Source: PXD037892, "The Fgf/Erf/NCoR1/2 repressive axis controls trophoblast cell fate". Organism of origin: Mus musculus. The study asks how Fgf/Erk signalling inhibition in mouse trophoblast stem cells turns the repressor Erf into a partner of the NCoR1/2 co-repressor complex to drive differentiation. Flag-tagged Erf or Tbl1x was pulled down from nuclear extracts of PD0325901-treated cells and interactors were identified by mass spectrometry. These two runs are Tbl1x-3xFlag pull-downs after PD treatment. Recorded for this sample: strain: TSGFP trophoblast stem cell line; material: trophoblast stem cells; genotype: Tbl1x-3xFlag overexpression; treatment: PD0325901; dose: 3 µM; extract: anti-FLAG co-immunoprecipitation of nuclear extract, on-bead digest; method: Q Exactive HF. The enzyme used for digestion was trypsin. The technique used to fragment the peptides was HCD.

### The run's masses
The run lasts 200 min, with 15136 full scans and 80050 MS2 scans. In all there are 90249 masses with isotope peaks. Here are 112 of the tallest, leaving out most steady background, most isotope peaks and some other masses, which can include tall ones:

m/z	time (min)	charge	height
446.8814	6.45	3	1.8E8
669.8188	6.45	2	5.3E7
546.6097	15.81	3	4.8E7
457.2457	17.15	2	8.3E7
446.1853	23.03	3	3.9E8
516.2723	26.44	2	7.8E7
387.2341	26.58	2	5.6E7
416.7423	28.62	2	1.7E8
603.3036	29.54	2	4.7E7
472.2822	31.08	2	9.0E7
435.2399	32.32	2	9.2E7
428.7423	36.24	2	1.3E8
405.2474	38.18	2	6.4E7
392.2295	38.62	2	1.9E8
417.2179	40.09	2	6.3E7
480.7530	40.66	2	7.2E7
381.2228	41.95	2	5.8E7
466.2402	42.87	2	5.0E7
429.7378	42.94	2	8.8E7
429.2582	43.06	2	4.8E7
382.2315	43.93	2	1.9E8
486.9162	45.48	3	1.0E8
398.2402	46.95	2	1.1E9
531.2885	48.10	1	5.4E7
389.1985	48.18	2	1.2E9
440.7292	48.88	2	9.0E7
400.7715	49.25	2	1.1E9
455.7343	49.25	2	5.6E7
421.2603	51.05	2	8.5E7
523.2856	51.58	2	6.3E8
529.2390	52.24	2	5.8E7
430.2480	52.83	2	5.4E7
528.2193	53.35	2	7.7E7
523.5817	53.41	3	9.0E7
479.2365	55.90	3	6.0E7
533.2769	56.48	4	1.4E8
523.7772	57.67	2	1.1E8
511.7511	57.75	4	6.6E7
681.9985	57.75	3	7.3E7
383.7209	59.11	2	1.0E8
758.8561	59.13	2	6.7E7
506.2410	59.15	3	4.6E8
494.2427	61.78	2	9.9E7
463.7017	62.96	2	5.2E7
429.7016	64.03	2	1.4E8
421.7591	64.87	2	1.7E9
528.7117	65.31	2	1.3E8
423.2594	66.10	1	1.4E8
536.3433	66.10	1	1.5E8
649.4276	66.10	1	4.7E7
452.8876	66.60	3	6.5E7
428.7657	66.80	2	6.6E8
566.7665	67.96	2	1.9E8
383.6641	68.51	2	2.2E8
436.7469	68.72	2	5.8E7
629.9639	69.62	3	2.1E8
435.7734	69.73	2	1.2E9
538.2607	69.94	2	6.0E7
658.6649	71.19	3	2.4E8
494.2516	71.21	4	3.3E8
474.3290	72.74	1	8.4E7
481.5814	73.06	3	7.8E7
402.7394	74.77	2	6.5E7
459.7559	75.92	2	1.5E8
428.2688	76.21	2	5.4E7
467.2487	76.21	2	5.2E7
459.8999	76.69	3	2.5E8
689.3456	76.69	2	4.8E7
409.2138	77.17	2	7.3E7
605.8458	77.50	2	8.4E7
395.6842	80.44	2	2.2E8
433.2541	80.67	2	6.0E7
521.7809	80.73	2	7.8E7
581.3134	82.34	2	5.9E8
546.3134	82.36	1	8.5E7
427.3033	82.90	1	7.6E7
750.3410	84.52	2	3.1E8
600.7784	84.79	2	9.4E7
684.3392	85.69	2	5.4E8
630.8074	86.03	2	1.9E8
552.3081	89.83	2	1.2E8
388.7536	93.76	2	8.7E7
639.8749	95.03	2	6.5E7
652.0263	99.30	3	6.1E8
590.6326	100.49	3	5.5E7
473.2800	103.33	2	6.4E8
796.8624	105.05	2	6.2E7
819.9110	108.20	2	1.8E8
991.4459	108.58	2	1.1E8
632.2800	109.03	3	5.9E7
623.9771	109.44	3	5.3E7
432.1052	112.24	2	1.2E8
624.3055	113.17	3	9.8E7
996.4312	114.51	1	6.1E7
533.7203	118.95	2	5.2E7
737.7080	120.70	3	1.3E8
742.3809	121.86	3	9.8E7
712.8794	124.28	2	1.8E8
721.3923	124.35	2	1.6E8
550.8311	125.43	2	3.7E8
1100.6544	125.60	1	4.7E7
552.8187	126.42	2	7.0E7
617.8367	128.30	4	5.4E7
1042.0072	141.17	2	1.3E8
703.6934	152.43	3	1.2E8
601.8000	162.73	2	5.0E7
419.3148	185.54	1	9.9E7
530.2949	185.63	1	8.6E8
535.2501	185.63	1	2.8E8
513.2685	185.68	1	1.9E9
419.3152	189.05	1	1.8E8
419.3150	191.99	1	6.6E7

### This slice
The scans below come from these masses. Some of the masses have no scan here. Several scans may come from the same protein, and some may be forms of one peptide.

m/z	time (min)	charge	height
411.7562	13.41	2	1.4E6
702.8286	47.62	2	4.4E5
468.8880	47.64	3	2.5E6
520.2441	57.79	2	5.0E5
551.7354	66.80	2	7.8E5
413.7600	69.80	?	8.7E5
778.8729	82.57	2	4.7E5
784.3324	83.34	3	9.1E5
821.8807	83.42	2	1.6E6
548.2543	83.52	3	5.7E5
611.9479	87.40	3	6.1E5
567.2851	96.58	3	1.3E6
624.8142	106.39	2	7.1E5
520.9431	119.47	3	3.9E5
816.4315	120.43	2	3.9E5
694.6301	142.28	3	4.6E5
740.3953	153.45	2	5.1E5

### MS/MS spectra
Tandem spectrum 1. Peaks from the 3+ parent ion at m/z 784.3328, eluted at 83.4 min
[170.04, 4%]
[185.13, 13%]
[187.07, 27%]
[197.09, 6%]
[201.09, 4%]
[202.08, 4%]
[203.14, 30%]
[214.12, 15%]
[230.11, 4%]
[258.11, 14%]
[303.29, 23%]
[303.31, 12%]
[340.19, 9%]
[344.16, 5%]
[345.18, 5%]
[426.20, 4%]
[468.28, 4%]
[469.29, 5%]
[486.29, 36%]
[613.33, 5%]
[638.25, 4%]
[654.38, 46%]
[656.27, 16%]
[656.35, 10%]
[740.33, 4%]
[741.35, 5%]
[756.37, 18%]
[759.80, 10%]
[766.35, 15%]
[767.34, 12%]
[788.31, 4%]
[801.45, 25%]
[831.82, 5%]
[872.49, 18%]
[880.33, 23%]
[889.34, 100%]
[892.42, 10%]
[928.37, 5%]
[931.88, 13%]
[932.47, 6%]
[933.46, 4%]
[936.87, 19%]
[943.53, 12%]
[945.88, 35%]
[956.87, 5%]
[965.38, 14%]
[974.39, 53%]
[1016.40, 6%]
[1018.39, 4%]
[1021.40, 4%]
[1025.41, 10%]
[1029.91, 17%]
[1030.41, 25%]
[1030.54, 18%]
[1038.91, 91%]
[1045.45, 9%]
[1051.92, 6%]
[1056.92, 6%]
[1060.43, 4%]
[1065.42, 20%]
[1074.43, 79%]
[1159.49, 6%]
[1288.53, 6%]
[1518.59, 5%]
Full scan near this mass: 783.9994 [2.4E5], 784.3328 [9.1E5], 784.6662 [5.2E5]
Interpreted peaks: 203.14 (y2 +LA); 1045.45 (b8); 1159.49 (b9 +N); 1288.53 (b10 +E); 1518.59 (b12 +DD); 759.80 (b12++); 788.31 (b13++ +G); 831.82 (b14++ +S); 889.34 (b15++ +D); 945.88 (b16++ +L); 974.39 (b17++ +G); 1038.91 (b18++ +E); 1074.43 (b19++ +A); 185.13 (y2-H2O); 880.33 (b15-H2O++); 936.87 (b16-H2O++); 965.38 (b17-H2O++); 1029.91 (b18-H2O++); 1030.41 (b18-NH3++); 1065.42 (b19-H2O++); 187.07 (GE internal); 201.09 (EA internal); 258.11 (GEA internal)
Suggested sequence: EKREEEEDNEDDGSDLGEALA with an M+1 precursor
Conf.: very strong
Lower-ranked matches: none close
Protein: Chromatin accessibility complex protein 1 (Chrac1, Q9JKP8)

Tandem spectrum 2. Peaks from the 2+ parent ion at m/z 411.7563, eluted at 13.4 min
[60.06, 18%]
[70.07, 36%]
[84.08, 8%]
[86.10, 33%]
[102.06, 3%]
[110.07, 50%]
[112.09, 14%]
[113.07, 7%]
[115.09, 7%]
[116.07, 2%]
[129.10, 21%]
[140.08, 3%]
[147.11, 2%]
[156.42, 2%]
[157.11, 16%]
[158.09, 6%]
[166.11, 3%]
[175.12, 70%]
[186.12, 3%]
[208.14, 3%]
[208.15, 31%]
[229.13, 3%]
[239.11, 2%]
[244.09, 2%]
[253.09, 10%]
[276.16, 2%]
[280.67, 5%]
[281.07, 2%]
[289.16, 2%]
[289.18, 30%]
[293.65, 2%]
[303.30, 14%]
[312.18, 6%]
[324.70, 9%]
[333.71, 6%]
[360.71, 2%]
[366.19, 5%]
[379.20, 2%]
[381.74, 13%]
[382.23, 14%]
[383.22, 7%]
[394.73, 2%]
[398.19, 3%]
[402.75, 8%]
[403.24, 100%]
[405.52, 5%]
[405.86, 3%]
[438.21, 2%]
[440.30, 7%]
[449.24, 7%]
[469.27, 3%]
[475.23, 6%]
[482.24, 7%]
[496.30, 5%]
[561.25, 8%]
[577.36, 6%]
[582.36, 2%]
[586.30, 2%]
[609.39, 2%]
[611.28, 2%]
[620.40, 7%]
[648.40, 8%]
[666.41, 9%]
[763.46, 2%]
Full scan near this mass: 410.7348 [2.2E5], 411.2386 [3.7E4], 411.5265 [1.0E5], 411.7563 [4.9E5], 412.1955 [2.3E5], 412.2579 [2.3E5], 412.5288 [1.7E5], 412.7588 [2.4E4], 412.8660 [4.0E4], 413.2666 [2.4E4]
Interpreted peaks: 175.12 (y1 +R); 383.22 (y3 +HA); 496.30 (y4 +I); 609.39 (y5 +I); 666.41 (y6 +G); 333.71 (y6++); 440.30 (b4); 577.36 (b5 +H); 289.18 (b5++); 648.40 (b6 +A); 324.70 (b6++); 157.11 (y1-H2O); 158.09 (y1-NH3); 229.13 (y2-NH3); 366.19 (y3-NH3); 280.67 (b5-NH3++); 620.40 (a6); 402.75 (precursor-H2O++); 403.24 (precursor-NH3++); 86.10 (imm L/I); 110.07 (imm H); 112.09 (imm R-NH3)
Suggested sequence: RGIIHAR
Conf.: very strong
Lower-ranked matches: none close
Protein: Cyclin-dependent kinase 2-associated protein 1 (Cdk2ap1, O35207) (or a close relative)

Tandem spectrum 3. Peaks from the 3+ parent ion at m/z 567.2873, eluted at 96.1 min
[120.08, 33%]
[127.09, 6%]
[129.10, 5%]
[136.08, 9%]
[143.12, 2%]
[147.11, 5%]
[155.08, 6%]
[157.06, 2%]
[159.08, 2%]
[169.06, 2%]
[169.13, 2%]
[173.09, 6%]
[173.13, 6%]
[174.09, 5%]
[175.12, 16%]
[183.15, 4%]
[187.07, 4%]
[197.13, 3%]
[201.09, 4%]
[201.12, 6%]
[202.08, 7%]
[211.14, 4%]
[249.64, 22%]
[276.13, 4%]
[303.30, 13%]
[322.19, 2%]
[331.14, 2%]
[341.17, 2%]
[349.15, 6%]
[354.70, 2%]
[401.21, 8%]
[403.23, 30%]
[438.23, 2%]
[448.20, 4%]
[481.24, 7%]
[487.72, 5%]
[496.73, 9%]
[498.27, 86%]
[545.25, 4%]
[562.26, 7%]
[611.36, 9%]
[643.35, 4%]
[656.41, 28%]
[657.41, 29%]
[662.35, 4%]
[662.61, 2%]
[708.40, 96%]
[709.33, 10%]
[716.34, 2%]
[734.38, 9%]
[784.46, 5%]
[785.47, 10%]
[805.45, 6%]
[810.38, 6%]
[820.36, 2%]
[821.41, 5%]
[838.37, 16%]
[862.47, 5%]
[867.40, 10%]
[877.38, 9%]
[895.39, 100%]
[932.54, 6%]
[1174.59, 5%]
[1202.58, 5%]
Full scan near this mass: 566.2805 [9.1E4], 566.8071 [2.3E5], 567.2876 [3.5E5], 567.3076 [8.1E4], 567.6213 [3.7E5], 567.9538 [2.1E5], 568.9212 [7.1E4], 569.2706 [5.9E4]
Interpreted peaks: 175.12 (y1 +R); 401.21 (y3 +PE); 498.27 (y4 +P); 249.64 (y4++); 611.36 (y5 +L); 708.40 (y6 +P); 354.70 (y6++); 805.45 (y7 +P); 403.23 (y7++); 862.47 (y8 +G); 562.26 (b4); 709.33 (b5 +F); 838.37 (b6 +E); 895.39 (b7 +G); 448.20 (b7++); 496.73 (b8++ +P); 545.25 (b9++ +P); 1202.58 (b10 +L); 481.24 (y4-NH3); 820.36 (b6-H2O); 877.38 (b7-H2O); 487.72 (b8-H2O++); 810.38 (a6); 867.40 (a7); 1174.59 (a10); 127.09 (GP-CO internal); 155.08 (GP internal); 159.08 (EG-CO internal); 169.06 (EG-H2O internal); 183.15 (PL-CO internal); 187.07 (EG internal); 211.14 (PL internal); 120.08 (imm F)
Suggested sequence: FREEFEGPPLPPER
Conf.: very strong
Lower-ranked matches: none close
Protein: BEN domain-containing protein 3 (Bend3, Q6PAL0)

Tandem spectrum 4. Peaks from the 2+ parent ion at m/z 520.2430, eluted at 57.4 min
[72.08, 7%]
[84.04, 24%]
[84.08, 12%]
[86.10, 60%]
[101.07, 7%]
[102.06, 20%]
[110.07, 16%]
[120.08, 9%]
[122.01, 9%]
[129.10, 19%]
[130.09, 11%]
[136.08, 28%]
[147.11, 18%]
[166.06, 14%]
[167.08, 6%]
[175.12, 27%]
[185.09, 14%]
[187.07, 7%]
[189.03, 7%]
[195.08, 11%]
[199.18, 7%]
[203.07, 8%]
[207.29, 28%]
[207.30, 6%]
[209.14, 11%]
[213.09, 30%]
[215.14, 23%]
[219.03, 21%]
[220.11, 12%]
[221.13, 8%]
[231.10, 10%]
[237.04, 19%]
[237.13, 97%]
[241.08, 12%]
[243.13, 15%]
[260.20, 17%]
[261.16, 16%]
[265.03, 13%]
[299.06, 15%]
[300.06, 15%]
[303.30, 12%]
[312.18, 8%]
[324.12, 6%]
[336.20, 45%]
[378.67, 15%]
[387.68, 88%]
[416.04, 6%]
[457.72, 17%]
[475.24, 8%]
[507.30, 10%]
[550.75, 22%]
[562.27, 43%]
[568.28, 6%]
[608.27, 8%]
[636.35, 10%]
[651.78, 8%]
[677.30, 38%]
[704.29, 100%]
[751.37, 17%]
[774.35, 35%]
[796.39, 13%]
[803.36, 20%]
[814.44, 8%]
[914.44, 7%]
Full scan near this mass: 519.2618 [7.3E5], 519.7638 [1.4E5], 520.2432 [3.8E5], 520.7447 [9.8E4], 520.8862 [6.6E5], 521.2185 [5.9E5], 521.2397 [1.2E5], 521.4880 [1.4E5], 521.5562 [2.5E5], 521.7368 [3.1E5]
Interpreted peaks: 175.12 (y1 +R); 324.12 (y2 +C[Methylthio]); 704.29 (y6); 803.36 (y7 +V); 237.13 (b2 +VH); 336.20 (b3 +V); 209.14 (a2); 72.08 (imm V); 84.04 (imm E-H2O); 102.06 (imm E); 110.07 (imm H)
Suggested sequence: VHVPGPEC[Methylthio]R
Conf.: strong
Lower-ranked matches: none close
Protein: BEN domain-containing protein 3 (Bend3, Q6PAL0)
Likely co-fragmented peptide: EESDGEYDEFGRK, charge 3, m/z 520.89; its peaks: 147.11 (y1); 507.30 (y4); 636.35 (y5); 751.37 (y6); 914.44 (y7)

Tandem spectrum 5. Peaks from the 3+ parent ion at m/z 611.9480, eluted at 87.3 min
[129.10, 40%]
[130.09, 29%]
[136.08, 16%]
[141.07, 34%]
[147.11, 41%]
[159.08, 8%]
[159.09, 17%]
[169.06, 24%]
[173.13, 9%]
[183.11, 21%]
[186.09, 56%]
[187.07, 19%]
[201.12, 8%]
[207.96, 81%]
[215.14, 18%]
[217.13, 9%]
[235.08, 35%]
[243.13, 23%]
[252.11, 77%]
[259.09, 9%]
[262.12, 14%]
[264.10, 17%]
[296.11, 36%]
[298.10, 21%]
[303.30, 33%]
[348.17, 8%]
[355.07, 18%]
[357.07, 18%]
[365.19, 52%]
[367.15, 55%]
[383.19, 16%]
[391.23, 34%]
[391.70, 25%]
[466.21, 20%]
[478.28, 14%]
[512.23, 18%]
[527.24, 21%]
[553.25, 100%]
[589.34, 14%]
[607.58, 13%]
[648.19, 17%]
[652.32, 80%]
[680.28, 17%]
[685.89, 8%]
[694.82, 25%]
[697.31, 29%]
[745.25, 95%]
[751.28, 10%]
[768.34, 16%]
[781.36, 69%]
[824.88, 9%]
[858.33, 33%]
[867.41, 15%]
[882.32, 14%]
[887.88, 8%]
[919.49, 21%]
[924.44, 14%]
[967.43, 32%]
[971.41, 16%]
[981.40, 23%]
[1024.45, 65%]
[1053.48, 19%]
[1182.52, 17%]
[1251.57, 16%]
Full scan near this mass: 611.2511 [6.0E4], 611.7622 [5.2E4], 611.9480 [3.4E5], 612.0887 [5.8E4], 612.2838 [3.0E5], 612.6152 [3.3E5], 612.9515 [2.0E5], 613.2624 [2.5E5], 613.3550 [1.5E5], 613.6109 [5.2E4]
Interpreted peaks: 147.11 (y1 +K); 296.11 (y2 +C[Methylthio]); 367.15 (y3 +A); 466.21 (y4 +V); 553.25 (y5 +S); 652.32 (y6 +V); 781.36 (y7 +E); 967.43 (y9 +GE); 1024.45 (y10 +G); 1251.57 (y12 +NL); 694.82 (y13++ +H); 768.34 (y14++ +M[Oxidation]); 824.88 (y15++ +L); 186.09 (b2 +AN); 697.31 (b6); 867.41 (b8 +LG); 924.44 (b9 +G); 1053.48 (b10 +E); 527.24 (b10++); 1182.52 (b11 +E); 129.10 (y1-H2O); 130.09 (y1-NH3); 169.06 (b2-NH3); 680.28 (b6-NH3); 159.08 (GE-CO internal); 187.07 (GE internal); 252.11 (HN internal); 259.09 (EE internal); 365.19 (HNL internal); 512.23 (NLM[Oxidation]H internal)
Suggested sequence: ANLM[Oxidation]HNLGGEEVSVAC[Methylthio]K
Conf.: very strong
Lower-ranked matches: none close
Protein: Alpha-2-HS-glycoprotein (Ahsg, P29699)

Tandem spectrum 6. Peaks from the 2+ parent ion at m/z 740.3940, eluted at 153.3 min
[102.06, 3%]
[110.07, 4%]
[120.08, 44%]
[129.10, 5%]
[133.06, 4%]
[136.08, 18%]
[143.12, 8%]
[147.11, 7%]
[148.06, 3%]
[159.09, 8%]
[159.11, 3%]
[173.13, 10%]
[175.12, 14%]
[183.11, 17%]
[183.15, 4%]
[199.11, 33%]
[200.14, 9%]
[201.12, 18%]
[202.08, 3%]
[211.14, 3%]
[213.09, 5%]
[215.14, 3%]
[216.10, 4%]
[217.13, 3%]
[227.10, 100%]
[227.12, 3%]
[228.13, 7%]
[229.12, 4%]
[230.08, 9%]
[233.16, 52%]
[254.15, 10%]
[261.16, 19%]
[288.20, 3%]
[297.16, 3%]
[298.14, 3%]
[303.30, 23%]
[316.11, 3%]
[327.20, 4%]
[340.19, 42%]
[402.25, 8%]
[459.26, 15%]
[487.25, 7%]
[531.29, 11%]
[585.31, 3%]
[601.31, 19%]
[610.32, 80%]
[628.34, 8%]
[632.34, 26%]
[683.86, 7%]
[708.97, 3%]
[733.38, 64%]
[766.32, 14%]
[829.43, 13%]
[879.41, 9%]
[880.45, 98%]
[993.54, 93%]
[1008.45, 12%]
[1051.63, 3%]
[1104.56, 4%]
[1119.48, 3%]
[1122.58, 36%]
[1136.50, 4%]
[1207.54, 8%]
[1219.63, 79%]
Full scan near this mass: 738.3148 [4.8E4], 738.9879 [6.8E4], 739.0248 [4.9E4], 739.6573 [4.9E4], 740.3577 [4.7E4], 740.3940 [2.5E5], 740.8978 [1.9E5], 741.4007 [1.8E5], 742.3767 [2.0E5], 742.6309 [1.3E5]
Interpreted peaks: 175.12 (y1 +R); 288.20 (y2 +L); 402.25 (y3 +N); 531.29 (y4 +E); 632.34 (y5 +T); 733.38 (y6 +T); 880.45 (y7 +F); 993.54 (y8 +L); 1122.58 (y9 +E); 1219.63 (y10 +P); 610.32 (y10++); 683.86 (y11++ +F); 261.16 (b2 +LF); 487.25 (b4 +PE); 601.31 (y10-H2O++); 233.16 (a2); 459.26 (a4); 199.11 (PE-CO internal); 200.14 (NL-CO internal); 227.10 (PE internal); 228.13 (NL internal); 340.19 (PEL internal); 102.06 (imm E); 120.08 (imm F)
Suggested sequence: LFPELFTTENLR
Conf.: very strong
Lower-ranked matches: none close
Protein: BEN domain-containing protein 3 (Bend3, Q6PAL0)

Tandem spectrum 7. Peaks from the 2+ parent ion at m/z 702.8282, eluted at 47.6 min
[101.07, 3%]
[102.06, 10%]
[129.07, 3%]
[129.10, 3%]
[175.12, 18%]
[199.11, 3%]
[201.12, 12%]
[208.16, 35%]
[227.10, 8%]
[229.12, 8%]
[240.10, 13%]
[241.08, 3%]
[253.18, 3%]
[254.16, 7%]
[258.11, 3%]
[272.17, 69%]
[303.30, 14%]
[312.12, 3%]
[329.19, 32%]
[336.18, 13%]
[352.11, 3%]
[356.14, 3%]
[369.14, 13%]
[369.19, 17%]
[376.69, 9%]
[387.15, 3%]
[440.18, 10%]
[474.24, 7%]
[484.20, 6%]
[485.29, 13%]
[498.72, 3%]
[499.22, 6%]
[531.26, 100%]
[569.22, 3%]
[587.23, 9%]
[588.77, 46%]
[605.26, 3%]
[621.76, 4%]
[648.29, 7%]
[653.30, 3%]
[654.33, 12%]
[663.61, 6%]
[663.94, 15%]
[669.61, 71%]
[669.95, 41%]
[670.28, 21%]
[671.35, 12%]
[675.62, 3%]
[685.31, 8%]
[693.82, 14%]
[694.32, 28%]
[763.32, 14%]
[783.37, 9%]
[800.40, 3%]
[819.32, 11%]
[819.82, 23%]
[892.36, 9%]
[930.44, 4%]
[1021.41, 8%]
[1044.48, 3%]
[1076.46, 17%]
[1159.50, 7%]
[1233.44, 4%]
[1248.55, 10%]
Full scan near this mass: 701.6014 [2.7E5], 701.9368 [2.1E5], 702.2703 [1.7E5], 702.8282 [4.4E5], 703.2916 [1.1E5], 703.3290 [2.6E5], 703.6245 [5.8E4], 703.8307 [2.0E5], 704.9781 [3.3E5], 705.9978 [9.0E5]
Interpreted peaks: 175.12 (y1 +R); 329.19 (y3 +PG); 485.29 (y4 +R); 671.35 (y6 +GE); 336.18 (y6++); 800.40 (y7 +E); 474.24 (y8++ +F); 531.26 (y9++ +N); 588.77 (y10++ +D); 653.30 (y11++ +E); 229.12 (b2 +VE); 605.26 (b5 +DNF); 1076.46 (b9); 654.33 (y6-NH3); 783.37 (y7-NH3); 930.44 (y8-NH3); 1044.48 (y9-NH3); 1159.50 (y10-NH3); 440.18 (b4-H2O); 201.12 (a2); 693.82 (precursor-H2O++); 694.32 (precursor-NH3++); 254.16 (RP internal); 102.06 (imm E)
Suggested sequence: VEDNFEGERPGR
Conf.: very strong
Lower-ranked matches: none close
Protein: BEN domain-containing protein 3 (Bend3, Q6PAL0)

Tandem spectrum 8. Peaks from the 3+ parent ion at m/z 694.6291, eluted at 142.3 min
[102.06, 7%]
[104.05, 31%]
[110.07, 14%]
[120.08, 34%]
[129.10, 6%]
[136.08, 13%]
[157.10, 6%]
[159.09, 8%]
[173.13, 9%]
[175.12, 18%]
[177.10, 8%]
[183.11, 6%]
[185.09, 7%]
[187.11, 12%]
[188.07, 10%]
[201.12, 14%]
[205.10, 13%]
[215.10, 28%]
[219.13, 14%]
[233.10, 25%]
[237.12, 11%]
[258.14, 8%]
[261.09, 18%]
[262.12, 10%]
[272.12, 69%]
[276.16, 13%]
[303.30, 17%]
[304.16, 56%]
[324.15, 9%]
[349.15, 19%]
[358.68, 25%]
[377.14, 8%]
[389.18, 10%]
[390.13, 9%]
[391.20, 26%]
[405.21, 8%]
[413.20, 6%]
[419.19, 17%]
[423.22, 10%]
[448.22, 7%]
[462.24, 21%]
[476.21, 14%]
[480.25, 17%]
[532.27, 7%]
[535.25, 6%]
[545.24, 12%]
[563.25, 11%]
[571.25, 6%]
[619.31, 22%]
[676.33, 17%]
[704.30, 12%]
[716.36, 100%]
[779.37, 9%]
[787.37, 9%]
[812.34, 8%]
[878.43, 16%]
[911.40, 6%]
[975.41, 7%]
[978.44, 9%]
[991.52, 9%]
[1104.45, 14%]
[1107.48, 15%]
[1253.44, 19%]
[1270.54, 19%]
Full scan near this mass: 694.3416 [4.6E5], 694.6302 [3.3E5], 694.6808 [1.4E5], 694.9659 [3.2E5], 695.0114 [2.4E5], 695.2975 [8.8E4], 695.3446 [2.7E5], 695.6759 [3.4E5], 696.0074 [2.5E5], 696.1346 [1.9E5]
Interpreted peaks: 175.12 (y1 +R); 304.16 (y2 +E); 419.19 (y3 +D); 532.27 (y4 +I); 619.31 (y5 +S); 716.36 (y6 +P); 358.68 (y6++); 978.44 (y8 +C[Methylthio]I); 1107.48 (y9 +E); 1270.54 (y10 +Y); 704.30 (y11++ +H); 911.40 (y14++ +EVW); 261.09 (b2 +ME); 390.13 (b3 +E); 812.34 (b6 +VWH); 975.41 (b7 +Y); 1104.45 (b8 +E); 1253.44 (b9 +C[Methylthio]); 545.24 (y9-H2O++); 233.10 (a2); 157.10 (PS-CO internal); 173.13 (SI-CO internal); 183.11 (SI-H2O internal); 185.09 (PS internal); 201.12 (SI internal); 324.15 (WH internal); 413.20 (PSID internal); 102.06 (imm E); 104.05 (imm M); 110.07 (imm H); 136.08 (imm Y); 159.09 (imm W)
Suggested sequence: MEEVWHYEC[Methylthio]IPSIDER
Conf.: very strong
Lower-ranked matches: none close
Protein: BEN domain-containing protein 3 (Bend3, Q6PAL0)

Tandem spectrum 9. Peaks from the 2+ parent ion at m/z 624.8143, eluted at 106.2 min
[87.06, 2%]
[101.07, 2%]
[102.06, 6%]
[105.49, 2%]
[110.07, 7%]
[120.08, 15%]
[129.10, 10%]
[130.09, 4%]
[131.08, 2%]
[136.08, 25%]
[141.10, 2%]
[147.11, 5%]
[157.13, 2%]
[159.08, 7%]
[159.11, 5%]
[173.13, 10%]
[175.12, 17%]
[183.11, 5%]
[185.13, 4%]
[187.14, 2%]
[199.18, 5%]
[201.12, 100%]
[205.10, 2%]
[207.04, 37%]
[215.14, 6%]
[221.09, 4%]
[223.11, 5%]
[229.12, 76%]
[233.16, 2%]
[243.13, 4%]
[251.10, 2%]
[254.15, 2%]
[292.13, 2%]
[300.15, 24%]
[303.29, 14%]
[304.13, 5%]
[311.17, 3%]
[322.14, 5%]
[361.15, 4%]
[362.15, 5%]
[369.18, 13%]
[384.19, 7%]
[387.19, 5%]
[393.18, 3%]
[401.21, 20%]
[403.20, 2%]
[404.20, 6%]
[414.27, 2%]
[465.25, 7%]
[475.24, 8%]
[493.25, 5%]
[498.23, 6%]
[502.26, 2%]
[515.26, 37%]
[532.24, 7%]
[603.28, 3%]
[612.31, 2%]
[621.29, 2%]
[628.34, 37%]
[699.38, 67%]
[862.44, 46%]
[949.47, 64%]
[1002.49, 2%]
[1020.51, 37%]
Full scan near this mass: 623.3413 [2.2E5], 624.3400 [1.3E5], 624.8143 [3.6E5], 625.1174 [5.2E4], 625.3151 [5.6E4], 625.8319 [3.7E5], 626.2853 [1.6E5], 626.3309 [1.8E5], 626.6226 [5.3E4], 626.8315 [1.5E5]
Interpreted peaks: 175.12 (y1 +R); 401.21 (y3 +PE); 515.26 (y4 +N); 628.34 (y5 +I); 699.38 (y6 +A); 862.44 (y7 +Y); 949.47 (y8 +S); 475.24 (y8++); 1020.51 (y9 +A); 229.12 (b2 +DL); 300.15 (b3 +A); 387.19 (b4 +S); 621.29 (b6 +YA); 384.19 (y3-NH3); 498.23 (y4-NH3); 1002.49 (y9-H2O); 369.18 (b4-H2O); 532.24 (b5-H2O); 603.28 (b6-H2O); 201.12 (a2); 131.08 (AS-CO internal); 157.13 (LA-CO internal); 159.08 (AS internal); 185.13 (LA internal); 223.11 (SY-CO internal); 251.10 (SY internal); 304.13 (ASY-H2O internal); 322.14 (ASY internal); 393.18 (ASYA internal); 87.06 (imm N); 102.06 (imm E); 136.08 (imm Y)
Suggested sequence: DLASYAINPER
Conf.: very strong
Lower-ranked matches: none close
Protein: BEN domain-containing protein 3 (Bend3, Q6PAL0)

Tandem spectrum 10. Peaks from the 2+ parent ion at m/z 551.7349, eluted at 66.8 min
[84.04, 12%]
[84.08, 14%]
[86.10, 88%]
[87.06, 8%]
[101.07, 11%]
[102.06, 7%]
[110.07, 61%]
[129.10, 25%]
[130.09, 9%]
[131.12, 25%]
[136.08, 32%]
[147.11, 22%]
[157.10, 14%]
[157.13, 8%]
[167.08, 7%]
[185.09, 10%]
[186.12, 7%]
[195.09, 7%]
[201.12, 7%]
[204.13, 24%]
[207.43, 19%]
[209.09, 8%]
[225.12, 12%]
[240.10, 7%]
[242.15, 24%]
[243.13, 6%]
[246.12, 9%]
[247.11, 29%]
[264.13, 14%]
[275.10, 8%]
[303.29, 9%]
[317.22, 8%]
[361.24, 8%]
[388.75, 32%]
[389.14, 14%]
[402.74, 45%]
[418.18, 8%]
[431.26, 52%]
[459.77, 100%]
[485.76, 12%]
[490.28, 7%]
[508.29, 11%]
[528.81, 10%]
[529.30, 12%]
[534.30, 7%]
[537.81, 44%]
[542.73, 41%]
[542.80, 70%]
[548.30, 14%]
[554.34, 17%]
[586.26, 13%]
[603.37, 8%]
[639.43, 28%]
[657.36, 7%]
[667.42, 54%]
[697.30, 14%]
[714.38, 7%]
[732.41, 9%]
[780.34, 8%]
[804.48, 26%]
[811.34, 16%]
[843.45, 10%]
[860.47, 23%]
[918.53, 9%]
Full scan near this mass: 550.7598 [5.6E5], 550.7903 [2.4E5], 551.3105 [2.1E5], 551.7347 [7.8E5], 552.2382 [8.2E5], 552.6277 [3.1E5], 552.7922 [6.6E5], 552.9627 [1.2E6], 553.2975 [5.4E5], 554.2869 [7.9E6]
Interpreted peaks: 147.11 (y1 +K); 204.13 (y2 +G); 317.22 (y3 +L); 548.30 (y6 +SGS); 697.30 (y7 +C[Methylthio]); 811.34 (y8 +N); 129.10 (y1-H2O); 130.09 (y1-NH3); 186.12 (y2-H2O); 275.10 (b2-NH3); 389.14 (b3-NH3); 101.07 (a1); 264.13 (a2); 542.73 (precursor-H2O++); 84.04 (imm Q-NH3); 84.08 (imm K-NH3); 86.10 (imm L/I); 87.06 (imm N); 136.08 (imm Y)
Suggested sequence: QYNC[Methylthio]SGSLGK
Conf.: very strong
Lower-ranked matches: none close
Protein: BEN domain-containing protein 3 (Bend3, Q6PAL0)

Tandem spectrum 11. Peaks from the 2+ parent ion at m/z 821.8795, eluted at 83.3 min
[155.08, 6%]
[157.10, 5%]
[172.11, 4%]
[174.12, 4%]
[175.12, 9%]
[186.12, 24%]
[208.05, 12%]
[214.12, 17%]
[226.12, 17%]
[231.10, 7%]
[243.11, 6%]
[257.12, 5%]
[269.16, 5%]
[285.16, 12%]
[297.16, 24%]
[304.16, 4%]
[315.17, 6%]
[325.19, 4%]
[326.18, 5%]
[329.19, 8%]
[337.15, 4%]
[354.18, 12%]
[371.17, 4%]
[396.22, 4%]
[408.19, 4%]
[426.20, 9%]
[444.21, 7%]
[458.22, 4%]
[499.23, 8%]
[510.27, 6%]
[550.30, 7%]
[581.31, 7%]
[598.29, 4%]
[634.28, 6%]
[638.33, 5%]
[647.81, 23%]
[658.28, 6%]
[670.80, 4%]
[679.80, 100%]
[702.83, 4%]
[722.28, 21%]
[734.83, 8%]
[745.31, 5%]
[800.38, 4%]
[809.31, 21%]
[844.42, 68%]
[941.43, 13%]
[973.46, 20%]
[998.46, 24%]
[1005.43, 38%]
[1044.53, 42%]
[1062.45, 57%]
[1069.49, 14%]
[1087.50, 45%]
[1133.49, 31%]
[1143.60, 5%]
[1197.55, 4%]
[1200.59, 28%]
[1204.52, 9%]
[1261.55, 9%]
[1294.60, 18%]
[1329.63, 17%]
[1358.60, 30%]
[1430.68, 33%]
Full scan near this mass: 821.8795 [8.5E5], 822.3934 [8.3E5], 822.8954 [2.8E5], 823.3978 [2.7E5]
Interpreted peaks: 175.12 (y1 +R); 329.19 (y3 +PG); 722.28 (y6 +PM[Oxidation]C[Methylthio]); 809.31 (y7 +S); 1005.43 (y9 +PV); 1062.45 (y10 +G); 1133.49 (y11 +A); 1204.52 (y12 +A); 1261.55 (y13 +G); 1358.60 (y14 +P); 679.80 (y14++); 157.10 (b2 +VG); 285.16 (b3 +Q); 510.27 (b6 +PGA); 581.31 (b7 +A); 638.33 (b8 +G); 658.28 (y6-CH4SO); 745.31 (y7-CH4SO); 941.43 (y9-CH4SO); 998.46 (y10-CH4SO); 1069.49 (y11-CH4SO); 1197.55 (y13-CH4SO); 1294.60 (y14-CH4SO); 647.81 (y14-CH4SO++); 670.80 (y14-H2O++); 734.83 (y15-H2O++); 226.12 (PGA internal); 257.12 (GAAG internal); 297.16 (PGAA internal); 325.19 (AGPV internal); 354.18 (QPGA internal)
Suggested sequence: VGQPGAAGPVSPM[Oxidation]C[Methylthio]PGR
Conf.: very strong
Lower-ranked matches: none close
Protein: Alpha-2-HS-glycoprotein (Ahsg, P29699)
Likely co-fragmented peptide: NVTELNEPLSNEER, charge 2, m/z 822.40; its peaks: 214.12 (b2); 304.16 (y2); 315.17 (b3); 444.21 (b4); 634.28 (y5); 800.38 (b7); 844.42 (y7); 973.46 (y8); 1087.50 (y9); 1200.59 (y10); 1329.63 (y11); 1430.68 (y12)

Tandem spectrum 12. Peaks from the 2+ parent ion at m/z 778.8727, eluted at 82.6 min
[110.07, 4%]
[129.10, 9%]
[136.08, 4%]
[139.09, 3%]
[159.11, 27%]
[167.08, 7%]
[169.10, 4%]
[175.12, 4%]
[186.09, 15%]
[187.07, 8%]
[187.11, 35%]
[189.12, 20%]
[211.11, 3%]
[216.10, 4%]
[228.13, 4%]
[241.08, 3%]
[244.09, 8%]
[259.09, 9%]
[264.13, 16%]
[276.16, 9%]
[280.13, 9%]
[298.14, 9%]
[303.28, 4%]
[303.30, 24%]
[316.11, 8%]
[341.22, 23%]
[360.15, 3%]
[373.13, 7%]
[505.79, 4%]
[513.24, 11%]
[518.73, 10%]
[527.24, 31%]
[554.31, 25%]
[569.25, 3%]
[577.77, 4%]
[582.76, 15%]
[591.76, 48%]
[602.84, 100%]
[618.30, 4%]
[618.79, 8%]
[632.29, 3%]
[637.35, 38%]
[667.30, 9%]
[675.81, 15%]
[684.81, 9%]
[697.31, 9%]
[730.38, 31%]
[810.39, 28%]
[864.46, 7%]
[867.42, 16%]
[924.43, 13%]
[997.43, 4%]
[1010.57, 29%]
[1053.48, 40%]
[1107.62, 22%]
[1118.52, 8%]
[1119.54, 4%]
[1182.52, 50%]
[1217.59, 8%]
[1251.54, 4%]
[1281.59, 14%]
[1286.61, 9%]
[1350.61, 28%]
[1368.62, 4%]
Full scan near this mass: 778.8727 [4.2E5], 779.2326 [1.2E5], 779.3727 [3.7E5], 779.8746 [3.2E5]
Compared with scan 5, this peptide measures about 277.09 Da lighter. Recurring here: scan 5's b2, b6, b8, b9, b10, b10++ and b11. Shifted by that mass: that scan's y4 to 189.12 (y2 here), y5 to 276.16 (y3 here).
Interpreted peaks: 189.12 (y2 +VA); 276.16 (y3 +S); 186.09 (b2 +AN); 697.31 (b6); 810.39 (b7 +L); 867.42 (b8 +G); 924.43 (b9 +G); 1053.48 (b10 +E); 527.24 (b10++); 1182.52 (b11 +E); 591.76 (b11++); 1281.59 (b12 +V); 1368.62 (b13 +S); 684.81 (b13++); 518.73 (b10-NH3++); 1118.52 (b11-CH4SO); 582.76 (b11-H2O++); 1217.59 (b12-CH4SO); 632.29 (b12-H2O++); 1350.61 (b13-H2O); 675.81 (b13-H2O++); 159.11 (VS-CO internal); 169.10 (VS-H2O internal); 187.07 (GE internal); 187.11 (VS internal); 228.13 (NL internal); 241.08 (EE-H2O internal); 244.09 (GGE internal); 259.09 (EE internal); 316.11 (GEE internal); 373.13 (GGEE internal); 110.07 (imm H)
Suggested sequence: ANLM[Oxidation]HNLGGEEVSVA
Conf.: very strong
Lower-ranked matches: none close
Protein: Alpha-2-HS-glycoprotein (Ahsg, P29699)

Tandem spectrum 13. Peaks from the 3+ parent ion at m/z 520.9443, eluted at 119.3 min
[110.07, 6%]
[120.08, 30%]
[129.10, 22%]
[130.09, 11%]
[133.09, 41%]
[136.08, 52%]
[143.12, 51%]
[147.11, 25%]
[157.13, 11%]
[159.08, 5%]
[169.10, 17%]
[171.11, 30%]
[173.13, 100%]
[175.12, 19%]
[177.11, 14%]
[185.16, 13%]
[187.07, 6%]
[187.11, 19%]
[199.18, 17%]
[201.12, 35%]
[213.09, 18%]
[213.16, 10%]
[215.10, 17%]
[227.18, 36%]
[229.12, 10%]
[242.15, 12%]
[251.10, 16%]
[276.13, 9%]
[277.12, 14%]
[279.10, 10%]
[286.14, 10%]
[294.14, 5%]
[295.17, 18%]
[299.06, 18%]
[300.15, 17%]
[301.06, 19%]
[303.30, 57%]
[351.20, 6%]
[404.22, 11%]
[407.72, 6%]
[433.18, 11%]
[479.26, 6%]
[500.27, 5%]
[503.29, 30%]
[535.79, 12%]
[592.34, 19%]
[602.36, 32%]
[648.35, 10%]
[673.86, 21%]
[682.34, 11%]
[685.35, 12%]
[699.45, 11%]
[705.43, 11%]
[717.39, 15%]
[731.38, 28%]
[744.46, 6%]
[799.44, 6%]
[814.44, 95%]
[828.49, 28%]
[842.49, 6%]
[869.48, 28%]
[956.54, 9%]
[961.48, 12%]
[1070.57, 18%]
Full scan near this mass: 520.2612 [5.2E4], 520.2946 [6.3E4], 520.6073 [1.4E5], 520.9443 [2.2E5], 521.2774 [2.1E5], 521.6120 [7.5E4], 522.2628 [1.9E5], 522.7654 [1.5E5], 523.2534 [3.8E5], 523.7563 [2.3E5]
Interpreted peaks: 147.11 (y1 +K); 351.20 (y3 +GF); 479.26 (y4 +Q); 592.34 (y5 +L); 705.43 (y6 +L); 842.49 (y7 +H); 956.54 (y8 +N); 1070.57 (y9 +N); 535.79 (y9++); 673.86 (y11++ +YL); 731.38 (y12++ +D); 215.10 (b2 +VD); 129.10 (y1-H2O); 130.09 (y1-NH3); 187.11 (a2); 110.07 (imm H); 120.08 (imm F); 136.08 (imm Y)
Suggested sequence: VDYLNNHLLQGFK
Conf.: very strong
Lower-ranked matches: none close
Protein: Alpha-2-HS-glycoprotein (Ahsg, P29699)

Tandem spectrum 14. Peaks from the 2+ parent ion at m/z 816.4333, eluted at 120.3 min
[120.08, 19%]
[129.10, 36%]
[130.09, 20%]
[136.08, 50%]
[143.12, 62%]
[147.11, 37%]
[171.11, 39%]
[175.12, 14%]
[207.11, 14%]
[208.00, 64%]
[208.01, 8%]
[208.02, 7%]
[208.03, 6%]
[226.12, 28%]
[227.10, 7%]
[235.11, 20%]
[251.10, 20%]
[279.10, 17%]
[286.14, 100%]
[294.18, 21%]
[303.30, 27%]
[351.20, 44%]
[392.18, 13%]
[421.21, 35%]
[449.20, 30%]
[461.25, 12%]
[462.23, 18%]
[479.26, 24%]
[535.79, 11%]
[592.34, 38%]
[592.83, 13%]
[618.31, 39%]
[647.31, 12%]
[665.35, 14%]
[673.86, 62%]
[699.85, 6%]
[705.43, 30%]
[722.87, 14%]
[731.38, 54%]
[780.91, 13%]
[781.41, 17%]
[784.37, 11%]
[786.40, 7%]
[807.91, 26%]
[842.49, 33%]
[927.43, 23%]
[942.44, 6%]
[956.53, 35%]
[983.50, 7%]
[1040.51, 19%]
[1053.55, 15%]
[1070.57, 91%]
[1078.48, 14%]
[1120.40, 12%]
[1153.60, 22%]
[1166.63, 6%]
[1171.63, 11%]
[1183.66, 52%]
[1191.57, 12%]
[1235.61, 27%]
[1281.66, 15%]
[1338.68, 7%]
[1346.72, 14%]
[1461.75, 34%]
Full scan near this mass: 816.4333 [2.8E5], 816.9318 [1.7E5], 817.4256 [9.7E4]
Compared with scan 13, this peptide measures about 71.04 Da heavier. Recurring here: that scan's y5, y6, y7, y8, y9, y9++, y11++ and y12++. Shifted by that mass: scan 13's b2 to 286.14 (b3 here).
Interpreted peaks: 147.11 (y1 +K); 294.18 (y2 +F); 351.20 (y3 +G); 479.26 (y4 +Q); 592.34 (y5 +L); 705.43 (y6 +L); 842.49 (y7 +H); 956.53 (y8 +N); 1070.57 (y9 +N); 535.79 (y9++); 1183.66 (y10 +L); 1346.72 (y11 +Y); 673.86 (y11++); 1461.75 (y12 +D); 731.38 (y12++); 780.91 (y13++ +V); 171.11 (b2 +AV); 286.14 (b3 +D); 449.20 (b4 +Y); 927.43 (b8); 1040.51 (b9 +L); 1153.60 (b10 +L); 1281.66 (b11 +Q); 1338.68 (b12 +G); 129.10 (y1-H2O); 130.09 (y1-NH3); 461.25 (y4-H2O); 462.23 (y4-NH3); 1053.55 (y9-NH3); 1166.63 (y10-NH3); 665.35 (y11-NH3++); 722.87 (y12-NH3++); 143.12 (a2); 421.21 (a4); 807.91 (precursor-NH3++); 251.10 (DY-CO internal); 279.10 (DY internal); 392.18 (DYL internal); 120.08 (imm F); 136.08 (imm Y); 781.41 (y13++ 13C)
Suggested sequence: AVDYLNNHLLQGFK
Conf.: very strong
Lower-ranked matches: none close
Protein: Alpha-2-HS-glycoprotein (Ahsg, P29699)

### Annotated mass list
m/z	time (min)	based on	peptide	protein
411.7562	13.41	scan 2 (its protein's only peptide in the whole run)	RGIIHAR	Cdk2ap1 (or a close relative) (rests on one peptide)
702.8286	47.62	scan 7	VEDNFEGERPGR	Bend3
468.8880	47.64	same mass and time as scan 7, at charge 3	VEDNFEGERPGR	Bend3
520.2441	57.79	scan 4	VHVPGPEC[Methylthio]R	Bend3
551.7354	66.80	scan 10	QYNC[Methylthio]SGSLGK	Bend3
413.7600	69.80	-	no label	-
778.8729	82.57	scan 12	ANLM[Oxidation]HNLGGEEVSVA	Ahsg
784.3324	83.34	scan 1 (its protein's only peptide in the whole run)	EKREEEEDNEDDGSDLGEALA with an M+1 precursor	Chrac1 (rests on one peptide)
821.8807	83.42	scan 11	VGQPGAAGPVSPM[Oxidation]C[Methylthio]PGR	Ahsg
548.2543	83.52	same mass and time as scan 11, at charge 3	VGQPGAAGPVSPM[Oxidation]C[Methylthio]PGR	Ahsg
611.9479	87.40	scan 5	ANLM[Oxidation]HNLGGEEVSVAC[Methylthio]K	Ahsg
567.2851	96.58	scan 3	FREEFEGPPLPPER	Bend3
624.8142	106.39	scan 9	DLASYAINPER	Bend3
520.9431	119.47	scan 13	VDYLNNHLLQGFK	Ahsg
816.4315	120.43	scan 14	AVDYLNNHLLQGFK	Ahsg
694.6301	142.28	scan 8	MEEVWHYEC[Methylthio]IPSIDER	Bend3
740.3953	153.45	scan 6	LFPELFTTENLR	Bend3

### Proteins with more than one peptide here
- Scans 3, 4, 6, 7, 8, 9 and 10: 7 peptides of BEN domain-containing protein 3 (Bend3, Q6PAL0). These scans cover residues 510-521, 591-600, 657-690, 744-755 and 790-805 of its 825 residues.
- Scans 5, 11, 12, 13 and 14: 5 peptides of Alpha-2-HS-glycoprotein (Ahsg, P29699). These scans cover residues 44-57, 232-248 and 323-339 of its 345 residues.